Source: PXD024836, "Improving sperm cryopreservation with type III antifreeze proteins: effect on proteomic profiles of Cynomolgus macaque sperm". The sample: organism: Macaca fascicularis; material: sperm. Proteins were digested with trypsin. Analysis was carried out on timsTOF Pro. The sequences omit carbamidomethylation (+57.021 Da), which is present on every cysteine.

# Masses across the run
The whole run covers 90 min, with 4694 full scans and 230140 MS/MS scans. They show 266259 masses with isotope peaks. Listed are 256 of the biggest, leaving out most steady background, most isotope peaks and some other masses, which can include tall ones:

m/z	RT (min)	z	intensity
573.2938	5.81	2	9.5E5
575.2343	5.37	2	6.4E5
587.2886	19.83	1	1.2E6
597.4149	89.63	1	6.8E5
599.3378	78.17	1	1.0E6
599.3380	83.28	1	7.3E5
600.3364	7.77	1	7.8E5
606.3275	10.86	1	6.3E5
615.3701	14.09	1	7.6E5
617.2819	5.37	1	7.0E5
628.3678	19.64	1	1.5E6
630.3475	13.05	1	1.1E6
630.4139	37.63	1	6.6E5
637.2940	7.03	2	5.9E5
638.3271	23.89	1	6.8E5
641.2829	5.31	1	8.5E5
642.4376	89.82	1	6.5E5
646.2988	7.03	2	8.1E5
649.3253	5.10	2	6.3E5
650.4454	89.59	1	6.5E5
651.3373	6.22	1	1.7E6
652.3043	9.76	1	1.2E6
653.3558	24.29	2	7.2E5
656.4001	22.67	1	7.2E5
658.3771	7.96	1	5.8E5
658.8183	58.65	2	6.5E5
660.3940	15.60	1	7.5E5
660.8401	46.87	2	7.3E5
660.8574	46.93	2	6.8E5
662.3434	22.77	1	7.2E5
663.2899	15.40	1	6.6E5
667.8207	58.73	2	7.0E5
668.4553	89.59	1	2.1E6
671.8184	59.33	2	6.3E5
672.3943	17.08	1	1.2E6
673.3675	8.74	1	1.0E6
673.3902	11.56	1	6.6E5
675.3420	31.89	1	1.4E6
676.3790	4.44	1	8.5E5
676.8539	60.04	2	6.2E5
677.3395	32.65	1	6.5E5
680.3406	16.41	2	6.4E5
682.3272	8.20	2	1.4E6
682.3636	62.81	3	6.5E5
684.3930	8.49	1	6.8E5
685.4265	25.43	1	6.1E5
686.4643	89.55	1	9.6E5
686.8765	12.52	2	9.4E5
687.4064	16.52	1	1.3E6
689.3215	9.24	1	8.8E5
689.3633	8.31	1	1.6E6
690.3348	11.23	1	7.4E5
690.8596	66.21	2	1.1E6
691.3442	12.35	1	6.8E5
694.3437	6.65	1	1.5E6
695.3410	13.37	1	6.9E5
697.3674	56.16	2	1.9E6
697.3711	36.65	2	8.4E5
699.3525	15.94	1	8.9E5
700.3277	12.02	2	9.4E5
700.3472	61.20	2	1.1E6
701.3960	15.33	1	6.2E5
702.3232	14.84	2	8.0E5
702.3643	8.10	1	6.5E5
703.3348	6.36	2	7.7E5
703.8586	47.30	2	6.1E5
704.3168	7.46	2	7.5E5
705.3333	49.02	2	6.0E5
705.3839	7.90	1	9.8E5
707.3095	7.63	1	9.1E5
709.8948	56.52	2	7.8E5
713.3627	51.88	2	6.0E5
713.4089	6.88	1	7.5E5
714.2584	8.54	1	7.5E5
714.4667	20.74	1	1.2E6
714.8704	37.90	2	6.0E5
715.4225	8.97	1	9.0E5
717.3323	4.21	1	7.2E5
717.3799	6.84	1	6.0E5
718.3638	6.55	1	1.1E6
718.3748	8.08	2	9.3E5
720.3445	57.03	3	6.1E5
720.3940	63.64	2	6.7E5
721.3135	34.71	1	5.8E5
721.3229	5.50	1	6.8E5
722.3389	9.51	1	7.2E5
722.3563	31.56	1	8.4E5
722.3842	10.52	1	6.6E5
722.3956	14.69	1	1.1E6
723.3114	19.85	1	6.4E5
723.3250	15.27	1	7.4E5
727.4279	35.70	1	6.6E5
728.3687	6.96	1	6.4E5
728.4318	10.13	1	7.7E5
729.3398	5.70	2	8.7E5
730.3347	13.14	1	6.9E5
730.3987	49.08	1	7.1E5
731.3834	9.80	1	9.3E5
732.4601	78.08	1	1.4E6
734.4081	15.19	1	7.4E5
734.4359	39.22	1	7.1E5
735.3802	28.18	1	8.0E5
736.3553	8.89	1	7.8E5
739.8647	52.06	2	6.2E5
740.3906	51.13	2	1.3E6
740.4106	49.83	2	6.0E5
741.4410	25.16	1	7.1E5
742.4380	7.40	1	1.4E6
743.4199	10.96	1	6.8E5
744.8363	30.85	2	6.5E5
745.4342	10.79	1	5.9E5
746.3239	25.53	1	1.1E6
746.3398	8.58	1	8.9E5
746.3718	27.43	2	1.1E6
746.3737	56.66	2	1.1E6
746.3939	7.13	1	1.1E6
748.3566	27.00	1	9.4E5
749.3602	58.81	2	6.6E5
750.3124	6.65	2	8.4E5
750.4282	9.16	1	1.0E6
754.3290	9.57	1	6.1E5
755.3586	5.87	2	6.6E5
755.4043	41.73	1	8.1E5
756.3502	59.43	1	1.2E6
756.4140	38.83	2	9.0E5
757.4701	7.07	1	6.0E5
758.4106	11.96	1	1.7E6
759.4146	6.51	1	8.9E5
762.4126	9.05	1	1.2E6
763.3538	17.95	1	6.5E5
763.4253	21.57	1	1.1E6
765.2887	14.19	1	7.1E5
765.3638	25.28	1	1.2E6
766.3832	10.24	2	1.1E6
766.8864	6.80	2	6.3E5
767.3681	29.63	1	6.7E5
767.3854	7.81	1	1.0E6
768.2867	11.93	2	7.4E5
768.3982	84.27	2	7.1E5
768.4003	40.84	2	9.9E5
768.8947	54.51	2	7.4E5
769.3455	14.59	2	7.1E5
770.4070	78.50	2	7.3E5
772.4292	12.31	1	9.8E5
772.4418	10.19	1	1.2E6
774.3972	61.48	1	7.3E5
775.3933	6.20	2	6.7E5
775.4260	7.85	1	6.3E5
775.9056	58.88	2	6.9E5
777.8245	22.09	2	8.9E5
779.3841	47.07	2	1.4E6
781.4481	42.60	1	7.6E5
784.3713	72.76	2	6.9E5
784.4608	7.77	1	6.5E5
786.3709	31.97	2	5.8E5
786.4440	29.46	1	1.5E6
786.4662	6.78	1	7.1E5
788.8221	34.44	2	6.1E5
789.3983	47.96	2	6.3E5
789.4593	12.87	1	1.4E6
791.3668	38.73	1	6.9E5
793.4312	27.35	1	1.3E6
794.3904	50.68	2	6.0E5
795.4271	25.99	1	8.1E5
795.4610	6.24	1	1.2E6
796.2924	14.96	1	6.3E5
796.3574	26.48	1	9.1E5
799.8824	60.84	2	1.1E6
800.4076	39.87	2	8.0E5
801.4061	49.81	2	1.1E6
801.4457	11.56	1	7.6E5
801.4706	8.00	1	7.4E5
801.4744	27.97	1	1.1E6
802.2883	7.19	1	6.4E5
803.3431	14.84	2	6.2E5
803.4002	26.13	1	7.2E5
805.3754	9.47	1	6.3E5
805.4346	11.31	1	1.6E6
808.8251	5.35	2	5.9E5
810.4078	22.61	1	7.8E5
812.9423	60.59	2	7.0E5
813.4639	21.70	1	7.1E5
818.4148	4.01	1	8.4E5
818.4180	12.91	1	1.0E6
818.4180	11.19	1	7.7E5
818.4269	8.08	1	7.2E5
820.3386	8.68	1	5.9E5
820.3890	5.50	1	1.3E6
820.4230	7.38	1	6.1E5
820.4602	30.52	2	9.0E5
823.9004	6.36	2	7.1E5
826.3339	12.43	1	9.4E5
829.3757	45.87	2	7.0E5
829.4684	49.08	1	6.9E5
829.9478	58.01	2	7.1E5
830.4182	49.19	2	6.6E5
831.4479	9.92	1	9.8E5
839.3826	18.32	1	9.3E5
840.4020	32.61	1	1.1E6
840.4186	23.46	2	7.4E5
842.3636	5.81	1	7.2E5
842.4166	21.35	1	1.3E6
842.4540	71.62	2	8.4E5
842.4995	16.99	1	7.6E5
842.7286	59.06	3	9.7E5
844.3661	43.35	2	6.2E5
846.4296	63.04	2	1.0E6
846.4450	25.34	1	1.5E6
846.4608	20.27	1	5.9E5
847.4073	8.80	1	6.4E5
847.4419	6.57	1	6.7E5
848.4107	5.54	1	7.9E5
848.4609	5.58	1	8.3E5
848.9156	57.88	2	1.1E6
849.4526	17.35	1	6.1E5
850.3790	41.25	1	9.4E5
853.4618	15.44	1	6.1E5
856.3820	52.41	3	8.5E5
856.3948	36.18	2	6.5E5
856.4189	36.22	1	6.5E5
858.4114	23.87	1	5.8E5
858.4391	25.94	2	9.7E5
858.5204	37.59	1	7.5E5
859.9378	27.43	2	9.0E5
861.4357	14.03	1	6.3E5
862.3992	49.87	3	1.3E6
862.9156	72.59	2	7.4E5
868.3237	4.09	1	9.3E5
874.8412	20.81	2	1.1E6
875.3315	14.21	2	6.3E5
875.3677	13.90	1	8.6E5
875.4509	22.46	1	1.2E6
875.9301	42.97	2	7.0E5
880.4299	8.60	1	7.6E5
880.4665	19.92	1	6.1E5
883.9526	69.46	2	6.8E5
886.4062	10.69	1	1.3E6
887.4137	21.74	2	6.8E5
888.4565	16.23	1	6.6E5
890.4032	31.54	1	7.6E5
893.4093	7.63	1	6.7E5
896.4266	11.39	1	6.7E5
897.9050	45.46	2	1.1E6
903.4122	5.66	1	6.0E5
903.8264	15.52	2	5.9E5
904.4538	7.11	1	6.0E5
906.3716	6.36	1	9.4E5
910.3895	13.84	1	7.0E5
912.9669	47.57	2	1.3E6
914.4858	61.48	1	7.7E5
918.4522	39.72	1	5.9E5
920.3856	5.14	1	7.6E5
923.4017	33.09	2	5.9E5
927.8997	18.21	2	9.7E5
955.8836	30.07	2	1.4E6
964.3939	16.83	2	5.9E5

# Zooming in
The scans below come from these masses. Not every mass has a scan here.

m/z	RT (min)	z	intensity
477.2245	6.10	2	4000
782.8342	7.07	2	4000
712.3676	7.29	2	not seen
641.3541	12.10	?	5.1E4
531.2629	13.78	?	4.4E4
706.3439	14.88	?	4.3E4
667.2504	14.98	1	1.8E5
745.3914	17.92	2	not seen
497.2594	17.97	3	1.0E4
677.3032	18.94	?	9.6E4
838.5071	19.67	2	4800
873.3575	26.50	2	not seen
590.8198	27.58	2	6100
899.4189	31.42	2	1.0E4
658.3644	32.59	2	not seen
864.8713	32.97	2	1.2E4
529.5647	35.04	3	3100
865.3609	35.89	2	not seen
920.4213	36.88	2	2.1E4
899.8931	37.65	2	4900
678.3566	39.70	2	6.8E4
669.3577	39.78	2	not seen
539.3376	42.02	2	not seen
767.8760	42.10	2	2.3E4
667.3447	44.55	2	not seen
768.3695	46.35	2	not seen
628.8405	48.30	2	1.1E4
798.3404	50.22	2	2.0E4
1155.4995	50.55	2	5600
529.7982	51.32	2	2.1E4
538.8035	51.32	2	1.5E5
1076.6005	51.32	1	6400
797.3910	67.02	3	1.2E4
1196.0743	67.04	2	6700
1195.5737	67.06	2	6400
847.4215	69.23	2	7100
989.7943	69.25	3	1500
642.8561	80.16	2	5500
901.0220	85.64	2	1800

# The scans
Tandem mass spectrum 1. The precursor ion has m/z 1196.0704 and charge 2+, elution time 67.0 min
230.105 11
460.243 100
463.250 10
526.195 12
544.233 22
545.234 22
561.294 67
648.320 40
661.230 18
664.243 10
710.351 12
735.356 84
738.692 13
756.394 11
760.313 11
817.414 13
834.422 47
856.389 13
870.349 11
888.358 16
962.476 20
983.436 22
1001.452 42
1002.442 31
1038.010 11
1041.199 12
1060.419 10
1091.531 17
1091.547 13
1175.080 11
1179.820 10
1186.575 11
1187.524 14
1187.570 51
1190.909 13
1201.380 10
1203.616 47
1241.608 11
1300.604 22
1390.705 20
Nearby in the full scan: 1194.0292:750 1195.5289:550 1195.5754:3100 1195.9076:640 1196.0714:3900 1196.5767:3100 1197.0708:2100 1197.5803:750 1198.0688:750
Peak annotations:
- 460.243: y(4)
- 561.294: y(5)
- 648.320: y(6)
- 735.356: y(7)
- 834.422: y(8)
- 962.476: y(9)
- 1203.616: y(11)
- 1038.010: y(18)++
- 544.233: b(4)
- 760.313: b(6)
- 888.358: b(7)
- 1001.452: b(8)
- 1187.524: b(9)
- 1300.604: b(10)
- 870.349: b(7)-H2O
- 983.436: b(8)-H2O
- 1186.575: parent-H2O++
- 545.234: b(4) 13C
Call: EWVEDTQLWIQQVSSTPSTR with an M+1 precursor (prob. 90%)

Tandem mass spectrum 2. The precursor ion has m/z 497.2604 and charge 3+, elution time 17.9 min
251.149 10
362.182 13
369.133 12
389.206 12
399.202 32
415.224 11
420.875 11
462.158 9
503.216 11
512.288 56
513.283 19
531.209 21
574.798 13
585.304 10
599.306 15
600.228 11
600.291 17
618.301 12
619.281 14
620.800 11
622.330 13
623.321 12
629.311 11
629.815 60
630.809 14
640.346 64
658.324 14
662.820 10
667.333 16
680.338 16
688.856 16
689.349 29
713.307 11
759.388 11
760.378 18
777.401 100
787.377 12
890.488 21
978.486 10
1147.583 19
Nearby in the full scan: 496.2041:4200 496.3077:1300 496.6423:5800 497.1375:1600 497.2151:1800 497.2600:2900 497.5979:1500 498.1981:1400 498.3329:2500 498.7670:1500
Peak annotations:
- 399.202: y(3)
- 512.288: y(4)
- 640.346: y(5)
- 777.401: y(6)
- 389.206: y(6)++
- 890.488: y(7)
- 1147.583: y(9)
- 688.856: y(11)++
- 600.291: b(5)
- 978.486: b(8)
- 658.324: b(11)++
- 622.330: y(5)-H2O
- 623.321: y(5)-NH3
- 759.388: y(6)-H2O
- 760.378: y(6)-NH3
- 629.311: y(10)-H2O++
- 629.815: y(10)-NH3++
- 680.338: y(11)-NH3++
- 251.149: internal LH
Call: LTQEQLHQLHSR (prob. 99%)

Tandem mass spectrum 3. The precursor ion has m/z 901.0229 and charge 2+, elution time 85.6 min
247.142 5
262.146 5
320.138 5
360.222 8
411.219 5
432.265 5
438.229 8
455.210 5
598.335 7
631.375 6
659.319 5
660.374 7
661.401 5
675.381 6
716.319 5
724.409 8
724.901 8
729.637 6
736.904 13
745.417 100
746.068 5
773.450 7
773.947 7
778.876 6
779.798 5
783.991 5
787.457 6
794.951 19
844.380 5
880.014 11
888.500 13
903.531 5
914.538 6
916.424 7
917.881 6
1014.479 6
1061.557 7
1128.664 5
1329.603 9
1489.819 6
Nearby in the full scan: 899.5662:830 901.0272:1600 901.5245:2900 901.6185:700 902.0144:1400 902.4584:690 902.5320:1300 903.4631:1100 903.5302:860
Peak annotations:
- 262.146: y(2)
- 432.265: y(4)
- 787.457: y(7)
- 888.500: y(8)
- 1489.819: y(13)
- 745.417: y(13)++
- 794.951: y(14)++
- 736.904: y(13)-NH3++
Call: LVVPYGLK(carb)TLLEGISR (prob. 30%)

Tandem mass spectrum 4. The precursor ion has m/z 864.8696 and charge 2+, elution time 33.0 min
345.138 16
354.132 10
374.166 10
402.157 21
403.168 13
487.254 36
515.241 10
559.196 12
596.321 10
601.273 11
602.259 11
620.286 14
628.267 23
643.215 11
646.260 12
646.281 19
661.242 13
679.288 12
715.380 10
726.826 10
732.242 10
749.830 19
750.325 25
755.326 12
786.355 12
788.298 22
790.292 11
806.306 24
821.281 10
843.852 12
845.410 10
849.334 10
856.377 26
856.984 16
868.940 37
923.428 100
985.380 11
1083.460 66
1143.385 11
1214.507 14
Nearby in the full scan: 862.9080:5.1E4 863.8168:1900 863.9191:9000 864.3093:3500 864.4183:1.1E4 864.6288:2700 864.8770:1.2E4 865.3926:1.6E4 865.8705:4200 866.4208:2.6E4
Peak annotations:
- 923.428: y(8)
- 1083.460: y(9)
- 1214.507: y(10)
- 749.830: y(13)++
- 345.138: b(3)
- 402.157: b(4)
- 515.241: b(5)
- 646.281: b(6)
- 806.306: b(7)
- 628.267: b(6)-H2O
- 788.298: b(7)-H2O
- 374.166: a(4)
- 750.325: y(13)++ 13C
Call: TENGLMCPACTATFR (prob. 90%)

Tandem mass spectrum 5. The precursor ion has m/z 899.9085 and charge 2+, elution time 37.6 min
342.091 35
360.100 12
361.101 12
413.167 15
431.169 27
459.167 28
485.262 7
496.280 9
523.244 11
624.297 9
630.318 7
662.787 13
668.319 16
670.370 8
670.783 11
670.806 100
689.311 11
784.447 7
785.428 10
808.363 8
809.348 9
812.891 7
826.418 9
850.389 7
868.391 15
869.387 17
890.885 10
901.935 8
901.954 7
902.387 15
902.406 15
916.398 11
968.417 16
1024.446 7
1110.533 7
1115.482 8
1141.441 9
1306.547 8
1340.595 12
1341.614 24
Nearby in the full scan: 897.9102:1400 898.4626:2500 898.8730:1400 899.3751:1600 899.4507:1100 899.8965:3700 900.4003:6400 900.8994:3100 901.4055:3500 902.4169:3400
Peak annotations:
- 850.389: y(7)
- 1110.533: y(9)
- 624.297: y(10)++
Call: SYVN(deam)SHFITAEECLK (prob. 40%)

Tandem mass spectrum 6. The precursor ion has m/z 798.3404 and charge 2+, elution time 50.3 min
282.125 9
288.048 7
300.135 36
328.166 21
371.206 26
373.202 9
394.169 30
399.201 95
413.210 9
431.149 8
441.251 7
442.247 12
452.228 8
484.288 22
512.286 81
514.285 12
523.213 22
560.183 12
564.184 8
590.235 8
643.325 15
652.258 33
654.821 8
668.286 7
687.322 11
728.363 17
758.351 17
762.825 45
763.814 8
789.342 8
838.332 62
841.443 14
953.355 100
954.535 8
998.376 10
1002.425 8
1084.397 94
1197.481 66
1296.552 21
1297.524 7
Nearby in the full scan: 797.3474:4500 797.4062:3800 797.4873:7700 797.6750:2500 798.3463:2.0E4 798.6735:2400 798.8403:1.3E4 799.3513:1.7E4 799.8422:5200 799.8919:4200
Peak annotations:
- 394.169: y(3)
- 523.213: y(4)
- 652.258: y(5)
- 838.332: y(6)
- 953.355: y(7)
- 1084.397: y(8)
- 1197.481: y(9)
- 1296.552: y(10)
- 762.825: y(12)++
- 300.135: b(3)
- 399.201: b(4)
- 512.286: b(5)
- 643.325: b(6)
- 758.351: b(7)
- 590.235: y(9)-H2O++
- 282.125: b(3)-H2O
- 371.206: a(4)
- 484.288: a(5)
- 789.342: parent-H2O++
- 328.166: internal PMV
- 431.149: internal DWE
- 441.251: internal PMVI
Call: APMVIMDWEECSK (prob. 99%)

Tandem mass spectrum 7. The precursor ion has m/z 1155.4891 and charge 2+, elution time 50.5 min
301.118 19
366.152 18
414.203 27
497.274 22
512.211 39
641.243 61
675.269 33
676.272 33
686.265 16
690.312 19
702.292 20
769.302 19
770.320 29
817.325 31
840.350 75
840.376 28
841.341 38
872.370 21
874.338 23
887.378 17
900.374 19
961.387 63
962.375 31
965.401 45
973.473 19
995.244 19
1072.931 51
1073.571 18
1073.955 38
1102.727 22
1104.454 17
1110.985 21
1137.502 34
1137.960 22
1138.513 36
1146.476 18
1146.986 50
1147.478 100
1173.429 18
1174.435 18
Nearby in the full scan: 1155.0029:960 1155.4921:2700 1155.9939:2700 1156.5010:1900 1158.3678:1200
Peak annotations:
- 512.211: y(4)
- 641.243: y(5)
- 769.302: y(6)
- 840.350: y(7)
- 1137.502: y(10)
- 414.203: b(3)
- 702.292: b(5)
- 817.325: b(6)
- 874.338: b(7)
- 961.387: b(8)
- 1173.429: b(10)
- 965.401: b(17)++
- 1072.931: b(19)++
- 1146.476: parent-H2O++
- 1146.986: parent-NH3++
- 1138.513: y(10) 13C
- 1147.478: parent-NH3++ 13C
- 1174.435: b(10) 13C
Call: HYIQCDGSPDPSIAQEMNTF (prob. 90%)

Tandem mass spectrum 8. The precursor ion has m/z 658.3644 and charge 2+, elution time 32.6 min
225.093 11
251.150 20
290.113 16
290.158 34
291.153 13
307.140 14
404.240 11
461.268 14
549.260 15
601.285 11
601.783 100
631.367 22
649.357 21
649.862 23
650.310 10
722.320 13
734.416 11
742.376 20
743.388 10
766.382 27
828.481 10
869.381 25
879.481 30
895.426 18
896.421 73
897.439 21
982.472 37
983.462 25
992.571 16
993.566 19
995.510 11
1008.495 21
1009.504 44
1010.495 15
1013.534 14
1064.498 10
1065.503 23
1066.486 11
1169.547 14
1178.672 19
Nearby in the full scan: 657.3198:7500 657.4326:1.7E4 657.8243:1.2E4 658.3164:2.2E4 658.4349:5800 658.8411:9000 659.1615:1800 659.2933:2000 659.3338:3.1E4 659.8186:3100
Peak annotations:
- 461.268: y(5)
- 631.367: y(7)
- 879.481: y(9)
- 992.571: y(10)
- 1178.672: y(12)
- 225.093: b(2)
- 742.376: b(7)
- 1013.534: b(10)
- 995.510: b(10)-H2O
- 649.357: parent-H2O++
- 649.862: parent-NH3++
- 993.566: y(10) 13C
Call: HSVLFTGITGVGK (prob. 99%)

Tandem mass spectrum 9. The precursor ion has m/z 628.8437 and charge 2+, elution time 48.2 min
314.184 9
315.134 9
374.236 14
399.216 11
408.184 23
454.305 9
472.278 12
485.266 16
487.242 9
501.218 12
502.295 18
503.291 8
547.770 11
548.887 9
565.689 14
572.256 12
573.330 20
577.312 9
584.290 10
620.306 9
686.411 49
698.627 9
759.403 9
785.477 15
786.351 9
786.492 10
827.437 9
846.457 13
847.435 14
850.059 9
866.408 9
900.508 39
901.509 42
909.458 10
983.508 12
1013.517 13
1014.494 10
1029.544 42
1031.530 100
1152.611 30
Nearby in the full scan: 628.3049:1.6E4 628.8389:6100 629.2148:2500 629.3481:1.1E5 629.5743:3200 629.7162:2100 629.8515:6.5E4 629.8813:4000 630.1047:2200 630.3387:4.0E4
Peak annotations:
- 374.236: y(4)
- 502.295: y(5)
- 573.330: y(6)
- 686.411: y(7)
- 785.477: y(8)
- 900.508: y(9)
- 1029.544: y(10)
- 485.266: y(5)-NH3
- 866.408: b(8)-NH3
- 399.216: internal DVIA
- 901.509: y(9) 13C
Call: NIEDVIAQGIGK (prob. 99%)

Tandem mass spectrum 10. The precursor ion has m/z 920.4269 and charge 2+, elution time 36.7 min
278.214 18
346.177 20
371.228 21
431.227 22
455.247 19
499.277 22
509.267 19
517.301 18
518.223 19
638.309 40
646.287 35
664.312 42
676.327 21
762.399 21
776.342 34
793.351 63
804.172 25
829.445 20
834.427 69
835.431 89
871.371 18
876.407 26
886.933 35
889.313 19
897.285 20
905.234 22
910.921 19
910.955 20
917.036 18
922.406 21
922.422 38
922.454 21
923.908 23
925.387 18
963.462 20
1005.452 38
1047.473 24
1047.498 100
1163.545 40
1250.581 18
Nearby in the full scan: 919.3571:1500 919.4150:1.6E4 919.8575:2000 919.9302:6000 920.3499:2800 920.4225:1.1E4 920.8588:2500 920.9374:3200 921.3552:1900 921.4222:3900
Peak annotations:
- 517.301: y(5)
- 1047.498: y(11)
- 664.312: b(6)
- 793.351: b(7)
- 876.407: y(17)-NH3++
Call: AAFCLTEPSSGSDAASIR (prob. 40%)

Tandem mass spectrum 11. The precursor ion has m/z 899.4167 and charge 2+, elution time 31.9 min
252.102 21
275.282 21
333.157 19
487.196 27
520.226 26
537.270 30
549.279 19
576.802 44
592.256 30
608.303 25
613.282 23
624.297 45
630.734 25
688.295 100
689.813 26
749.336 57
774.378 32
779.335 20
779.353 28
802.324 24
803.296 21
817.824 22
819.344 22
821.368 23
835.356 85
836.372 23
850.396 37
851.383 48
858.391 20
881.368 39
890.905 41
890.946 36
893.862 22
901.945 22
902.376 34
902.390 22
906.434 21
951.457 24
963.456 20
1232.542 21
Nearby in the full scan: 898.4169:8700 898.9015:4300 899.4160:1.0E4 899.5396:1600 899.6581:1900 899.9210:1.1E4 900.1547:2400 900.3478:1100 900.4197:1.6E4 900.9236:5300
Peak annotations:
- 549.279: y(4)
- 749.336: y(6)
- 850.396: y(7)
- 624.297: y(10)++
- 774.378: y(13)++
- 688.295: b(6)
- 835.356: b(7)
- 689.813: b(12)++
- 1232.542: b(11)-NH3
- 890.905: parent-NH3++
Call: SYVNSHFITAEECLK (prob. 99%)

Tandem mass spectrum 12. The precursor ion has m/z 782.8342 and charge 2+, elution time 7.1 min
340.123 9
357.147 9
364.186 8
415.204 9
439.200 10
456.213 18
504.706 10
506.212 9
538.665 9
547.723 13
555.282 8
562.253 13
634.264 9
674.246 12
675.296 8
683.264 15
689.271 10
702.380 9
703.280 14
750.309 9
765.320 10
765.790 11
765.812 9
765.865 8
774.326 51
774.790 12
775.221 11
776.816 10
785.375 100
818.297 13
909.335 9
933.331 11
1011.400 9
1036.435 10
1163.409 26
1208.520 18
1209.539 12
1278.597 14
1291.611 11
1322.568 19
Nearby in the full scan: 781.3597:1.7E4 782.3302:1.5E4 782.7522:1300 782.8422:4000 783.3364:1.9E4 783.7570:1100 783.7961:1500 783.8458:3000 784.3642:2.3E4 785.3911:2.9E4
Peak annotations:
- 357.147: y(3)
- 456.213: y(4)
- 555.282: y(5)
- 1036.435: y(9)
- 689.271: b(5)
- 909.335: b(7)
- 1208.520: b(10)
- 1322.568: b(11)
- 340.123: y(3)-NH3
- 774.326: parent-NH3++
Call: RQEDCGYTVVNSH (prob. 99%)

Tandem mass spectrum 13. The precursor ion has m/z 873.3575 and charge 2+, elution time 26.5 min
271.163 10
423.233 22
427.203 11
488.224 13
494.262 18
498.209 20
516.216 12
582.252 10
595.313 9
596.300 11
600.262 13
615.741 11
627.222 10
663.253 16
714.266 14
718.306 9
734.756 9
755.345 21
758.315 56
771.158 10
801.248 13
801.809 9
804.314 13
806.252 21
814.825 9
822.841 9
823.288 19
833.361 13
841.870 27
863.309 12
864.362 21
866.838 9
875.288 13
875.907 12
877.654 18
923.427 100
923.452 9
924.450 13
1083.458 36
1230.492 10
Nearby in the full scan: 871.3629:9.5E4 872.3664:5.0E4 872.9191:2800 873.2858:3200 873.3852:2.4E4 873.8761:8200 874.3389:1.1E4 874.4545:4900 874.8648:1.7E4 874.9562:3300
Compared with scan 4, this peptide measures about 16.98 Da heavier. Shared peaks include that scan's y(8) and y(9). Moved by the same mass, divided by the ion's charge: that scan's b(6) to 663.253, b(7) to 823.288, y(13)++ to 758.315.
Peak annotations:
- 423.233: y(3)
- 494.262: y(4)
- 595.313: y(5)
- 755.345: y(6)
- 923.427: y(8)
- 1083.458: y(9)
- 1230.492: y(10)
- 615.741: y(10)++
- 758.315: y(13)++
- 822.841: y(14)++
- 516.216: b(5)
- 663.253: b(6)
- 823.288: b(7)
- 498.209: b(5)-H2O
- 806.252: b(7)-NH3
- 864.362: parent-H2O++
Call: TEN(deam)GLM(ox)CPACTATFR (prob. 90%)

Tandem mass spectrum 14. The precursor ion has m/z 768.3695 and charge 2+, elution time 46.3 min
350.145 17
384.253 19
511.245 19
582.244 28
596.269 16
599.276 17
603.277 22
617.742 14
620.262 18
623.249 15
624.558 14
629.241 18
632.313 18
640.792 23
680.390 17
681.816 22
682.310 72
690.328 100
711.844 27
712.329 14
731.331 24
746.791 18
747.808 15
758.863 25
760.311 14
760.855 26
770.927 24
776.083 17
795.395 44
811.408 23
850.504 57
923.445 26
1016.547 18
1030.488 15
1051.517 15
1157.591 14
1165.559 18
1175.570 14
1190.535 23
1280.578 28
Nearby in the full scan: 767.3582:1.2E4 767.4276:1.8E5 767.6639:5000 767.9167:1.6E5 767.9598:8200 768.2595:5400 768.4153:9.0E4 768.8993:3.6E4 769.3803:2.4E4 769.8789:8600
Peak annotations:
- 682.310: y(5)
- 795.395: y(6)
- 923.445: y(7)
- 1051.517: y(8)
- 1165.559: y(9)
- 1280.578: y(10)
- 640.792: y(10)++
- 690.328: y(11)++
- 681.816: y(11)-NH3++
- 596.269: b(6)-NH3
Call: GVVN(deam)NQQIDWSFK (prob. 95%)

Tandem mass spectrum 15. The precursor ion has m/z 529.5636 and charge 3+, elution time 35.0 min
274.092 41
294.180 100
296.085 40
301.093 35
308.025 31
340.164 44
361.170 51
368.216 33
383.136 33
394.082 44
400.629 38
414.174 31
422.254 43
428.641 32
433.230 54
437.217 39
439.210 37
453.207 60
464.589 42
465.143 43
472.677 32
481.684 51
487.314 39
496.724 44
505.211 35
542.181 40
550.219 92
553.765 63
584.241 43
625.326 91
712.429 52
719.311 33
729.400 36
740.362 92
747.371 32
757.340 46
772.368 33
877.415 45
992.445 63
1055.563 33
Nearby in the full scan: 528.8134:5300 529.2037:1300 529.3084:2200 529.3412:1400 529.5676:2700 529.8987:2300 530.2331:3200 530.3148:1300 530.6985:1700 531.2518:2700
Peak annotations:
- 294.180: y(2)
- 625.326: y(5)
- 740.362: y(6)
- 877.415: y(7)
- 439.210: y(7)++
- 992.445: y(8)
- 496.724: y(8)++
- 481.684: b(8)++
- 301.093: b(3)-H2O
- 472.677: b(8)-H2O++
- 453.207: internal HDIS
Call: CTGYIDHDISMFK (prob. 85%)

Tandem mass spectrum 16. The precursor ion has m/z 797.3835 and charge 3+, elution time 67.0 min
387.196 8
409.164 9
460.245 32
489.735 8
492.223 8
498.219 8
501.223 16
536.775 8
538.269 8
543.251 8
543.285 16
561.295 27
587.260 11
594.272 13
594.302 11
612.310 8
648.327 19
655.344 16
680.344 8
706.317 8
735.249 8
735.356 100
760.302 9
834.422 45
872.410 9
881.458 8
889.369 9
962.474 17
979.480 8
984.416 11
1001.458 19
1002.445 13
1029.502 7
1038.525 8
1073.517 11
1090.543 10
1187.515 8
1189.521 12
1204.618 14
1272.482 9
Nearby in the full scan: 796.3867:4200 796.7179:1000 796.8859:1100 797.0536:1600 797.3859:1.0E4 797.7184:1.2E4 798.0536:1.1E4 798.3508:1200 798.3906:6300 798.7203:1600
Peak annotations:
- 460.245: y(4)
- 561.295: y(5)
- 648.327: y(6)
- 735.356: y(7)
- 834.422: y(8)
- 962.474: y(9)
- 1090.543: y(10)
- 760.302: b(6)
- 1001.458: b(8)
- 1187.515: b(9)
- 543.285: y(5)-H2O
- 1073.517: y(10)-NH3
- 536.775: y(10)-H2O++
- 979.480: y(17)-H2O++
- 1029.502: y(18)-NH3++
- 984.416: b(8)-NH3
- 387.196: a(3)
Call: EWVEDTQLWIQQVSSTPSTR (prob. 99%)

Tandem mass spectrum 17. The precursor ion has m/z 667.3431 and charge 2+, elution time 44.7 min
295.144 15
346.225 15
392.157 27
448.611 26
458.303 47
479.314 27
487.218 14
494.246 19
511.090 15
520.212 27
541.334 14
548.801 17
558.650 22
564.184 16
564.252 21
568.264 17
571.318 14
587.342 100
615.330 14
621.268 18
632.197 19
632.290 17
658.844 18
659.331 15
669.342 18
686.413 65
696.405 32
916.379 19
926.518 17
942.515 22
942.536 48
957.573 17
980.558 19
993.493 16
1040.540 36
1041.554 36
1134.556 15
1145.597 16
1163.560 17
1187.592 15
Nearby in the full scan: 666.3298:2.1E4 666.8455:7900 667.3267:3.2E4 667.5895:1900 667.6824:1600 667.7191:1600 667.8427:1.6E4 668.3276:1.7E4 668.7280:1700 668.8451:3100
Peak annotations:
- 458.303: y(4)
- 587.342: y(5)
- 686.413: y(6)
- 942.536: y(8)
- 295.144: b(2)
- 392.157: b(3)
- 520.212: b(4)
- 658.844: parent-NH3++
Call: FFN(-nh3)QQVEILGR (prob. 75%)

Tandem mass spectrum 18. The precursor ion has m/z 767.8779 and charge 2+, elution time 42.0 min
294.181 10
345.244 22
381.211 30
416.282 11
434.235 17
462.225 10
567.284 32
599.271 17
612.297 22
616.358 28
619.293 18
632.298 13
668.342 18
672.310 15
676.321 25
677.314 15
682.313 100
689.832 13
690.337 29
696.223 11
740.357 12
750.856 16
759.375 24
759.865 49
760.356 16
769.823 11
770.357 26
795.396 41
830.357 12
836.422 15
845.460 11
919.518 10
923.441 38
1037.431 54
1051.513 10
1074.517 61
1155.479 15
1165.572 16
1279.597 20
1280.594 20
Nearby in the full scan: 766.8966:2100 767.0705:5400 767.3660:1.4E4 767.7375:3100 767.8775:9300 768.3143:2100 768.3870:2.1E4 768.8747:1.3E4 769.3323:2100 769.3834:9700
Relative to scan 14, the neutral mass is about 0.98 Da lighter. Recurring here: that scan's y(5), y(6), y(7), y(8) and y(9). Moved by the same mass, divided by the ion's charge: that scan's y(10) to 1279.597, y(11)++ to 689.832.
Peak annotations:
- 294.181: y(2)
- 381.211: y(3)
- 567.284: y(4)
- 682.313: y(5)
- 795.396: y(6)
- 923.441: y(7)
- 462.225: y(7)++
- 1051.513: y(8)
- 1165.572: y(9)
- 1279.597: y(10)
- 689.832: y(11)++
- 612.297: b(6)
- 740.357: b(7)
- 836.422: b(8)-NH3
- 759.375: parent-NH3++
- 1280.594: y(10) 13C
Call: GVVNNQQIDWSFK (prob. 99%)

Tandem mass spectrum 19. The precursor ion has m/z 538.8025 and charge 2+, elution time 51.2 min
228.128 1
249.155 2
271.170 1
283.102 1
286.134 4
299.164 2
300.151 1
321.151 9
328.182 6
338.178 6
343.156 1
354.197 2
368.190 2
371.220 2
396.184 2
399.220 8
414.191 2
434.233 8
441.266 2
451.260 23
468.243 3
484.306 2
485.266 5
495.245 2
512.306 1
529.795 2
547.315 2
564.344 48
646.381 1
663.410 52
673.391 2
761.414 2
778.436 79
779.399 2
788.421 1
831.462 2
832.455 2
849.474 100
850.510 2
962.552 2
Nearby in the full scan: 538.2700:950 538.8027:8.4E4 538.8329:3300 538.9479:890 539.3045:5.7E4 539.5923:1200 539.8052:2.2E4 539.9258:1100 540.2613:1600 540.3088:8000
Peak annotations:
- 338.178: y(2)
- 451.260: y(3)
- 564.344: y(4)
- 663.410: y(5)
- 778.436: y(6)
- 849.474: y(7)
- 962.552: y(8)
- 228.128: b(3)
- 299.164: b(4)
- 414.191: b(5)
- 321.151: y(2)-NH3
- 434.233: y(3)-NH3
- 547.315: y(4)-NH3
- 646.381: y(5)-NH3
- 761.414: y(6)-NH3
- 831.462: y(7)-H2O
- 832.455: y(7)-NH3
- 396.184: b(5)-H2O
- 495.245: b(6)-H2O
- 529.795: parent-H2O++
- 286.134: internal ADV
- 300.151: internal IAD
- 328.182: internal DVL
- 399.220: internal IADV
- 441.266: internal DVLL
Call: GGIADVLLYR (prob. 99%)

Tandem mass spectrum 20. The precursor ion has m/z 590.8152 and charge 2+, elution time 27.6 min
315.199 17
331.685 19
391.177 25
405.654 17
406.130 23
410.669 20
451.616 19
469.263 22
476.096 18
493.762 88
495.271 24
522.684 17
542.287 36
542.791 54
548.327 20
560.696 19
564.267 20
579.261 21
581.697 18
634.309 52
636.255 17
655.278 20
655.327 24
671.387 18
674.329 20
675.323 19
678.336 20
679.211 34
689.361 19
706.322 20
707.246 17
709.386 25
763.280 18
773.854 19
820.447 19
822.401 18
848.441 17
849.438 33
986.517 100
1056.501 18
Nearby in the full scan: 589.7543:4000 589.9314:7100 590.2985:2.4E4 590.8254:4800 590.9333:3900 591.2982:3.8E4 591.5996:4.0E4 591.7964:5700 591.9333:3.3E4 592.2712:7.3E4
Peak annotations:
- 986.517: y(9)
- 493.762: y(9)++
- 542.287: y(10)++
- 634.309: b(7)
- 848.441: b(9)
- 820.447: a(9)
Call: PPPGEGVTLWK (prob. 70%)

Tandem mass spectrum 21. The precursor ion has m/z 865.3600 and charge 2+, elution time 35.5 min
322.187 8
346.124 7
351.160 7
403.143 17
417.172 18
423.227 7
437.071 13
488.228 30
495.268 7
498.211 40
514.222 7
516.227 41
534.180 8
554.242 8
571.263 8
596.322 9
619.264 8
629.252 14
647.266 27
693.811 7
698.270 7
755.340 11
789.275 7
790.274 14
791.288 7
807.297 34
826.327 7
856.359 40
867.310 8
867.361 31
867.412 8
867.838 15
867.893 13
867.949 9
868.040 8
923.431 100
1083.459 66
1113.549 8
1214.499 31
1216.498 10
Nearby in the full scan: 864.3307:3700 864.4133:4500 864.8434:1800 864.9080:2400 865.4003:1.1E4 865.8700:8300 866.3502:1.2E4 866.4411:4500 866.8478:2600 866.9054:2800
Against scan 4, this peptide measures about 0.98 Da heavier. The peaks in common include scan 4's y(8), y(9) and y(10). Moved by the same mass: that scan's b(3) to 346.124, b(4) to 403.143, b(5) to 516.227, b(6) to 647.266, b(7) to 807.297.
Peak annotations:
- 322.187: y(2)
- 423.227: y(3)
- 755.340: y(6)
- 923.431: y(8)
- 1083.459: y(9)
- 1214.499: y(10)
- 346.124: b(3)
- 403.143: b(4)
- 516.227: b(5)
- 647.266: b(6)
- 807.297: b(7)
- 498.211: b(5)-H2O
- 629.252: b(6)-H2O
- 789.275: b(7)-H2O
- 790.274: b(7)-NH3
- 488.228: a(5)
- 856.359: parent-H2O++
Call: TEN(deam)GLMCPACTATFR (prob. 95%)

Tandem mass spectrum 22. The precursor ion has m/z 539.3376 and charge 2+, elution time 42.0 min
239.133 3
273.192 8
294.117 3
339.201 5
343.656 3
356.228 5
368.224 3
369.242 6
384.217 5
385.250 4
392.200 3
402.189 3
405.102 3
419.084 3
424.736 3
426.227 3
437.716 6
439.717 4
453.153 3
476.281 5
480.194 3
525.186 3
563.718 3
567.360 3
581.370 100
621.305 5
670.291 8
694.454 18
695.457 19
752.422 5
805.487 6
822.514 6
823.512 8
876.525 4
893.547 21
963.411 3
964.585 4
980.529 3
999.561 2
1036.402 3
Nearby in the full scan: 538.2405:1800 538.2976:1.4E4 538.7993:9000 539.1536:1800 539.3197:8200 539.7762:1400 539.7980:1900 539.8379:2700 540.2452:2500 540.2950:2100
Peak annotations:
- 385.250: y(3)
- 581.370: y(5)
- 694.454: y(6)
- 822.514: y(7)
- 893.547: y(8)
- 964.585: y(9)
- 384.217: b(4)
- 368.224: y(3)-NH3
- 805.487: y(7)-NH3
- 876.525: y(8)-NH3
- 356.228: a(4)
- 339.201: internal QLP
Call: LAAQLPVLPR (prob. 99%)

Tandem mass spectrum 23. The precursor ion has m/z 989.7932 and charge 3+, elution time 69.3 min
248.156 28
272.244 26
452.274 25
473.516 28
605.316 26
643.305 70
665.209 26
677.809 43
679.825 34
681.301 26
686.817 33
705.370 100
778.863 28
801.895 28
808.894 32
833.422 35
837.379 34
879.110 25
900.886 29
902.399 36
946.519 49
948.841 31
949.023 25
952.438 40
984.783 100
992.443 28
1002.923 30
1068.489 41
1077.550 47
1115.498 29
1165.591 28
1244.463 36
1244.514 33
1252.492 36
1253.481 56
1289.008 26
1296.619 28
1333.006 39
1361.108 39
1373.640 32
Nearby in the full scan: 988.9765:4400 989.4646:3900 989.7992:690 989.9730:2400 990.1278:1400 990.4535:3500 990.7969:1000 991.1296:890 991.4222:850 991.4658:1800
Peak annotations:
- 248.156: y(2)
- 705.370: y(6)
- 833.422: y(7)
- 946.519: y(8)
- 1077.550: y(9)
- 952.438: b(9)
- 1115.498: b(10)
- 643.305: b(12)++
- 686.817: b(13)++
- 902.399: b(16)++
- 677.809: b(13)-H2O++
- 1002.923: b(18)-NH3++
Call: NHSVAESLNYVASWNMSMLQTQDITK (prob. 90%)

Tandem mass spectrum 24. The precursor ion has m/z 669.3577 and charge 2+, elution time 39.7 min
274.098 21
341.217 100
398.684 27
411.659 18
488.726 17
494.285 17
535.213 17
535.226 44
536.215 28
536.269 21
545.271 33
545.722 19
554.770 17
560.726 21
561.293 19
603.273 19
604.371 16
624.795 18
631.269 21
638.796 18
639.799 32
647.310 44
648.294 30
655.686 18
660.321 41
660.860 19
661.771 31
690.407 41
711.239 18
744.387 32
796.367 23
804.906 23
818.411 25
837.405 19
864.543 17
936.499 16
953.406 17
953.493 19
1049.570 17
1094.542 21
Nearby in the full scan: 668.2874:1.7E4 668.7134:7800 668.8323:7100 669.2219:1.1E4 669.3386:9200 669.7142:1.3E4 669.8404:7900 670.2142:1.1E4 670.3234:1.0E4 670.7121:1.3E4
Peak annotations: none
Call: none found

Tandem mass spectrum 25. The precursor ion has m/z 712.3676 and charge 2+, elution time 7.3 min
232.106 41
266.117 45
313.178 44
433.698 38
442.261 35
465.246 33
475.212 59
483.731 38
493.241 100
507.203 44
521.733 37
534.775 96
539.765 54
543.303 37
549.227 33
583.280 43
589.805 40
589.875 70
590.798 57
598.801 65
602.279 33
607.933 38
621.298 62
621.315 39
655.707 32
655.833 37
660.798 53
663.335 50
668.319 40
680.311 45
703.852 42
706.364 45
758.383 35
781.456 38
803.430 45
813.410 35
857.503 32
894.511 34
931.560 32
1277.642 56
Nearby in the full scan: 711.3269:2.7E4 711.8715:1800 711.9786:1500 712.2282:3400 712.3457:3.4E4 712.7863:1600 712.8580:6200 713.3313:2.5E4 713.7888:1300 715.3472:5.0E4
Peak annotations:
- 1277.642: b(10)
- 703.852: parent-NH3++
Call: VYRRAQM(ox)QIDK (prob. 30%) / VQQHQMVNQALK (prob. 10%)

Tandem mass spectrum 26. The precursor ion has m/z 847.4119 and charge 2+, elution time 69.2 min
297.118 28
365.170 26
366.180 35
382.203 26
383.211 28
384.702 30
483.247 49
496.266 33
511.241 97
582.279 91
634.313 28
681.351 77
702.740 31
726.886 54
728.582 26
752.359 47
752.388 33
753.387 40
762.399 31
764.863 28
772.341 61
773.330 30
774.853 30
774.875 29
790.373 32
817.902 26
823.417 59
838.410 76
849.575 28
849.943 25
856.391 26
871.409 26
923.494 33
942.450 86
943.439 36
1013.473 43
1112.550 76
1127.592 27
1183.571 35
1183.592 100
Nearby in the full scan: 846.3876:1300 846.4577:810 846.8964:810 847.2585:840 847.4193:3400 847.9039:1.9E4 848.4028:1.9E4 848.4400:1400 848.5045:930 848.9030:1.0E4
Peak annotations:
- 772.341: y(6)
- 871.409: y(7)
- 942.450: y(8)
- 1013.473: y(9)
- 1112.550: y(10)
- 1183.592: y(11)
- 382.203: b(4)
- 511.241: b(5)
- 582.279: b(6)
- 681.351: b(7)
- 752.388: b(8)
- 823.417: b(9)
- 790.373: y(15)-NH3++
- 838.410: parent-H2O++
Call: PGINEAVAAVTEEEHK (prob. 90%)

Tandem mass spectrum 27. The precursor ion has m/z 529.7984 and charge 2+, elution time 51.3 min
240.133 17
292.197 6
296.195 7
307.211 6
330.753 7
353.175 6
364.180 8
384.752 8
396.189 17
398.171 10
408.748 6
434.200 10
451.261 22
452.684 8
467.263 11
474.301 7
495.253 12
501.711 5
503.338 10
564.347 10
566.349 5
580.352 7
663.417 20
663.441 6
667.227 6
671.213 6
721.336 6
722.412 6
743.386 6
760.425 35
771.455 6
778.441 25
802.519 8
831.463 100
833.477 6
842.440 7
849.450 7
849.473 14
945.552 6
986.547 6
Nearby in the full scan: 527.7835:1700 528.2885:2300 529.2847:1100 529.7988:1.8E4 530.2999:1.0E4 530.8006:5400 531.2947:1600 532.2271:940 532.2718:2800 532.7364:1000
Peak annotations: none
Call: unknown

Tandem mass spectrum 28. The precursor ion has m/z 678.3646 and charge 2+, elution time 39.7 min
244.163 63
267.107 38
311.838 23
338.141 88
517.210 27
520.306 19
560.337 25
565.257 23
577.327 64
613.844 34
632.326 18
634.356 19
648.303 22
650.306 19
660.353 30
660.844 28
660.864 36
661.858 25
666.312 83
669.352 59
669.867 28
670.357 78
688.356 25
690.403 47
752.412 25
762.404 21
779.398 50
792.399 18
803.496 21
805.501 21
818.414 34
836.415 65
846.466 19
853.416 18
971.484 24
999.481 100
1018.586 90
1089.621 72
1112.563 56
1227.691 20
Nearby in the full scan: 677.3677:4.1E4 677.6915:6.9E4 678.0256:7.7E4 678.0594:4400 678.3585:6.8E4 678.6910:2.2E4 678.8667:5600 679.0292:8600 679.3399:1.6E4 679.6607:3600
Peak annotations:
- 244.163: y(2)
- 520.306: y(4)
- 577.327: y(5)
- 690.403: y(6)
- 803.496: y(7)
- 1018.586: y(9)
- 1089.621: y(10)
- 613.844: y(11)++
- 267.107: b(2)
- 338.141: b(3)
- 666.312: b(6)
- 779.398: b(7)
- 836.415: b(8)
- 999.481: b(9)
- 1112.563: b(10)
- 648.303: b(6)-H2O
- 818.414: b(8)-H2O
- 971.484: a(9)
- 669.352: parent-H2O++
Call: EHATNLLGYLPK (prob. 99%)

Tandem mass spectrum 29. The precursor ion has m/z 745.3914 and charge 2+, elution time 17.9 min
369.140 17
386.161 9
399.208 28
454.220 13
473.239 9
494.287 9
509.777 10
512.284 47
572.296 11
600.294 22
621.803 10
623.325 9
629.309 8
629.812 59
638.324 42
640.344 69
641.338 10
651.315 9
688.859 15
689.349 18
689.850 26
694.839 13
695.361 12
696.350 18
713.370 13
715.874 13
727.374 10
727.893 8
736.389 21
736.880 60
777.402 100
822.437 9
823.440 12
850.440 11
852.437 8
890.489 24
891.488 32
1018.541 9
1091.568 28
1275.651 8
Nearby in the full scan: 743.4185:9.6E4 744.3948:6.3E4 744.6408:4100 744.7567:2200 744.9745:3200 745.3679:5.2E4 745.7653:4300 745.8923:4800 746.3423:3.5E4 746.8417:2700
The same neutral mass as scan 2, at another charge and at about the same time. Shared peaks include that scan's b(5), y(3), y(4), y(5), y(6), y(7) and y(11)++.
Peak annotations:
- 399.208: y(3)
- 512.284: y(4)
- 640.344: y(5)
- 777.402: y(6)
- 890.489: y(7)
- 1018.541: y(8)
- 509.777: y(8)++
- 1275.651: y(10)
- 638.324: y(10)++
- 688.859: y(11)++
- 600.294: b(5)
- 713.370: b(6)
- 850.440: b(7)
- 1091.568: b(9)
- 494.287: y(4)-H2O
- 623.325: y(5)-NH3
- 629.309: y(10)-H2O++
- 629.812: y(10)-NH3++
- 454.220: b(4)-H2O
- 695.361: b(6)-H2O
- 696.350: b(6)-NH3
- 572.296: a(5)
- 822.437: a(7)
- 736.389: parent-H2O++
- 736.880: parent-NH3++
- 386.161: internal QEQ
Call: LTQEQLHQLHSR (prob. 99%)

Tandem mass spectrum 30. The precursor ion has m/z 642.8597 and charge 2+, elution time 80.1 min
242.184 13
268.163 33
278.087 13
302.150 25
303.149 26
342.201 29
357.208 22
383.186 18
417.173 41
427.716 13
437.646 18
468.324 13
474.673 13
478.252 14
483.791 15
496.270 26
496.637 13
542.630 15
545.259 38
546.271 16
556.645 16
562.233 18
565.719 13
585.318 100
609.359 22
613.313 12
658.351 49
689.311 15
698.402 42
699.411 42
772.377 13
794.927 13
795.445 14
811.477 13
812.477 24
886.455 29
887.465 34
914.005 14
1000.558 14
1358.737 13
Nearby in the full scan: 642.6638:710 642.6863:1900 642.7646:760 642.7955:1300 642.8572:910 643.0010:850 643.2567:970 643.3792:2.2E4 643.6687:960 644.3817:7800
Peak annotations:
- 302.150: y(2)
- 417.173: y(3)
- 658.351: y(5)
- 886.455: y(7)
- 268.163: b(3)-H2O
- 496.270: b(5)-H2O
- 609.359: b(6)-H2O
- 342.201: internal ILD
Call: ATILDIIKDPW (prob. 50%)

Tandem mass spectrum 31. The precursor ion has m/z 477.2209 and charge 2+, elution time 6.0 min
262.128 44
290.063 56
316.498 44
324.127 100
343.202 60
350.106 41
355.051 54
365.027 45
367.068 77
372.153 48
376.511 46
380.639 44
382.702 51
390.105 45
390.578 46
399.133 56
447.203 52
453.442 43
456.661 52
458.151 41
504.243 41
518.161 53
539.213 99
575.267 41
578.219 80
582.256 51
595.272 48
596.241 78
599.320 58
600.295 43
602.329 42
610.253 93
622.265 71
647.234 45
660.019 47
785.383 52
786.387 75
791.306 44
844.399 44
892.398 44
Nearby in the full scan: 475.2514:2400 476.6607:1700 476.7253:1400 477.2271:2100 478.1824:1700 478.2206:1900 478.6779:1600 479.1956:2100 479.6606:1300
Peak annotations: none
Call: not identified

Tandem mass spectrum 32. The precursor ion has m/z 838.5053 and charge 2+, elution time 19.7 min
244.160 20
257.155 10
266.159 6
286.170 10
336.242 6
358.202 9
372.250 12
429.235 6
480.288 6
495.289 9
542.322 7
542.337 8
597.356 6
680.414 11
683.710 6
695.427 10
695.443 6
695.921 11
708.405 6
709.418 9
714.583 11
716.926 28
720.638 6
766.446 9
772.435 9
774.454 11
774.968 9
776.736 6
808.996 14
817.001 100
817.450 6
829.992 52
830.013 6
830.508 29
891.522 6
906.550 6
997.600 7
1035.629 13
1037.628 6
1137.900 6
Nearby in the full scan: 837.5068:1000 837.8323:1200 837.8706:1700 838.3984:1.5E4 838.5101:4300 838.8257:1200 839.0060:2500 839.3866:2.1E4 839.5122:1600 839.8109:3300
Peak annotations:
- 244.160: y(2)
- 372.250: y(3)
- 680.414: y(5)
- 1035.629: y(8)
- 774.454: y(13)++
- 257.155: b(2)
- 358.202: b(3)
- 429.235: b(4)
- 542.337: b(5)
- 716.926: b(12)++
- 708.405: b(12)-NH3++
- 829.992: parent-NH3++
Call: KQTALVELLK(carb)HKPK (prob. 30%) / KQTALVELLKHK(carb)PK (prob. 5%)

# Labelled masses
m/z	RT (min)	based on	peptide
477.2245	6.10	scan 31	unknown
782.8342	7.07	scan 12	RQEDCGYTVVNSH
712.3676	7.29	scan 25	VYRRAQM(ox)QIDK (only a guess)
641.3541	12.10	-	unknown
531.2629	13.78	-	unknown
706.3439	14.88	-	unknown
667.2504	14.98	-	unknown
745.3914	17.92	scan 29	LTQEQLHQLHSR
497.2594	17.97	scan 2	LTQEQLHQLHSR
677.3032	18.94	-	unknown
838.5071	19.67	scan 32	KQTALVELLK(carb)HKPK (only a guess)
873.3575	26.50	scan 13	TEN(deam)GLM(ox)CPACTATFR
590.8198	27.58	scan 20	PPPGEGVTLWK (uncertain)
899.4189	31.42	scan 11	SYVNSHFITAEECLK
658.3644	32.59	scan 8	HSVLFTGITGVGK
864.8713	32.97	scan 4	TENGLMCPACTATFR
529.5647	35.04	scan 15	CTGYIDHDISMFK
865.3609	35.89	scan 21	TEN(deam)GLMCPACTATFR
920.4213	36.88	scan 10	AAFCLTEPSSGSDAASIR (only a guess)
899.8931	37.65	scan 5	SYVN(deam)SHFITAEECLK (only a guess)
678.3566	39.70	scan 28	EHATNLLGYLPK
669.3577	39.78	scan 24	unknown
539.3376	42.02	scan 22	LAAQLPVLPR
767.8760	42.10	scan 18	GVVNNQQIDWSFK
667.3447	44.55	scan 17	FFN(-nh3)QQVEILGR (uncertain)
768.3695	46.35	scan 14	GVVN(deam)NQQIDWSFK
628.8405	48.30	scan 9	NIEDVIAQGIGK
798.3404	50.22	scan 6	APMVIMDWEECSK
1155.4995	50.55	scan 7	HYIQCDGSPDPSIAQEMNTF
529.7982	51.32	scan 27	unknown
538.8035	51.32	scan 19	GGIADVLLYR
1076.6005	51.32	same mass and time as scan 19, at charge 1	GGIADVLLYR
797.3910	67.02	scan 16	EWVEDTQLWIQQVSSTPSTR
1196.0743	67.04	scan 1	EWVEDTQLWIQQVSSTPSTR with an M+1 precursor
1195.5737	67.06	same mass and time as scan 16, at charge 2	EWVEDTQLWIQQVSSTPSTR
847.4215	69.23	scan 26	PGINEAVAAVTEEEHK
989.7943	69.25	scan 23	NHSVAESLNYVASWNMSMLQTQDITK
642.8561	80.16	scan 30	ATILDIIKDPW (uncertain)
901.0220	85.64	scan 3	LVVPYGLK(carb)TLLEGISR (only a guess)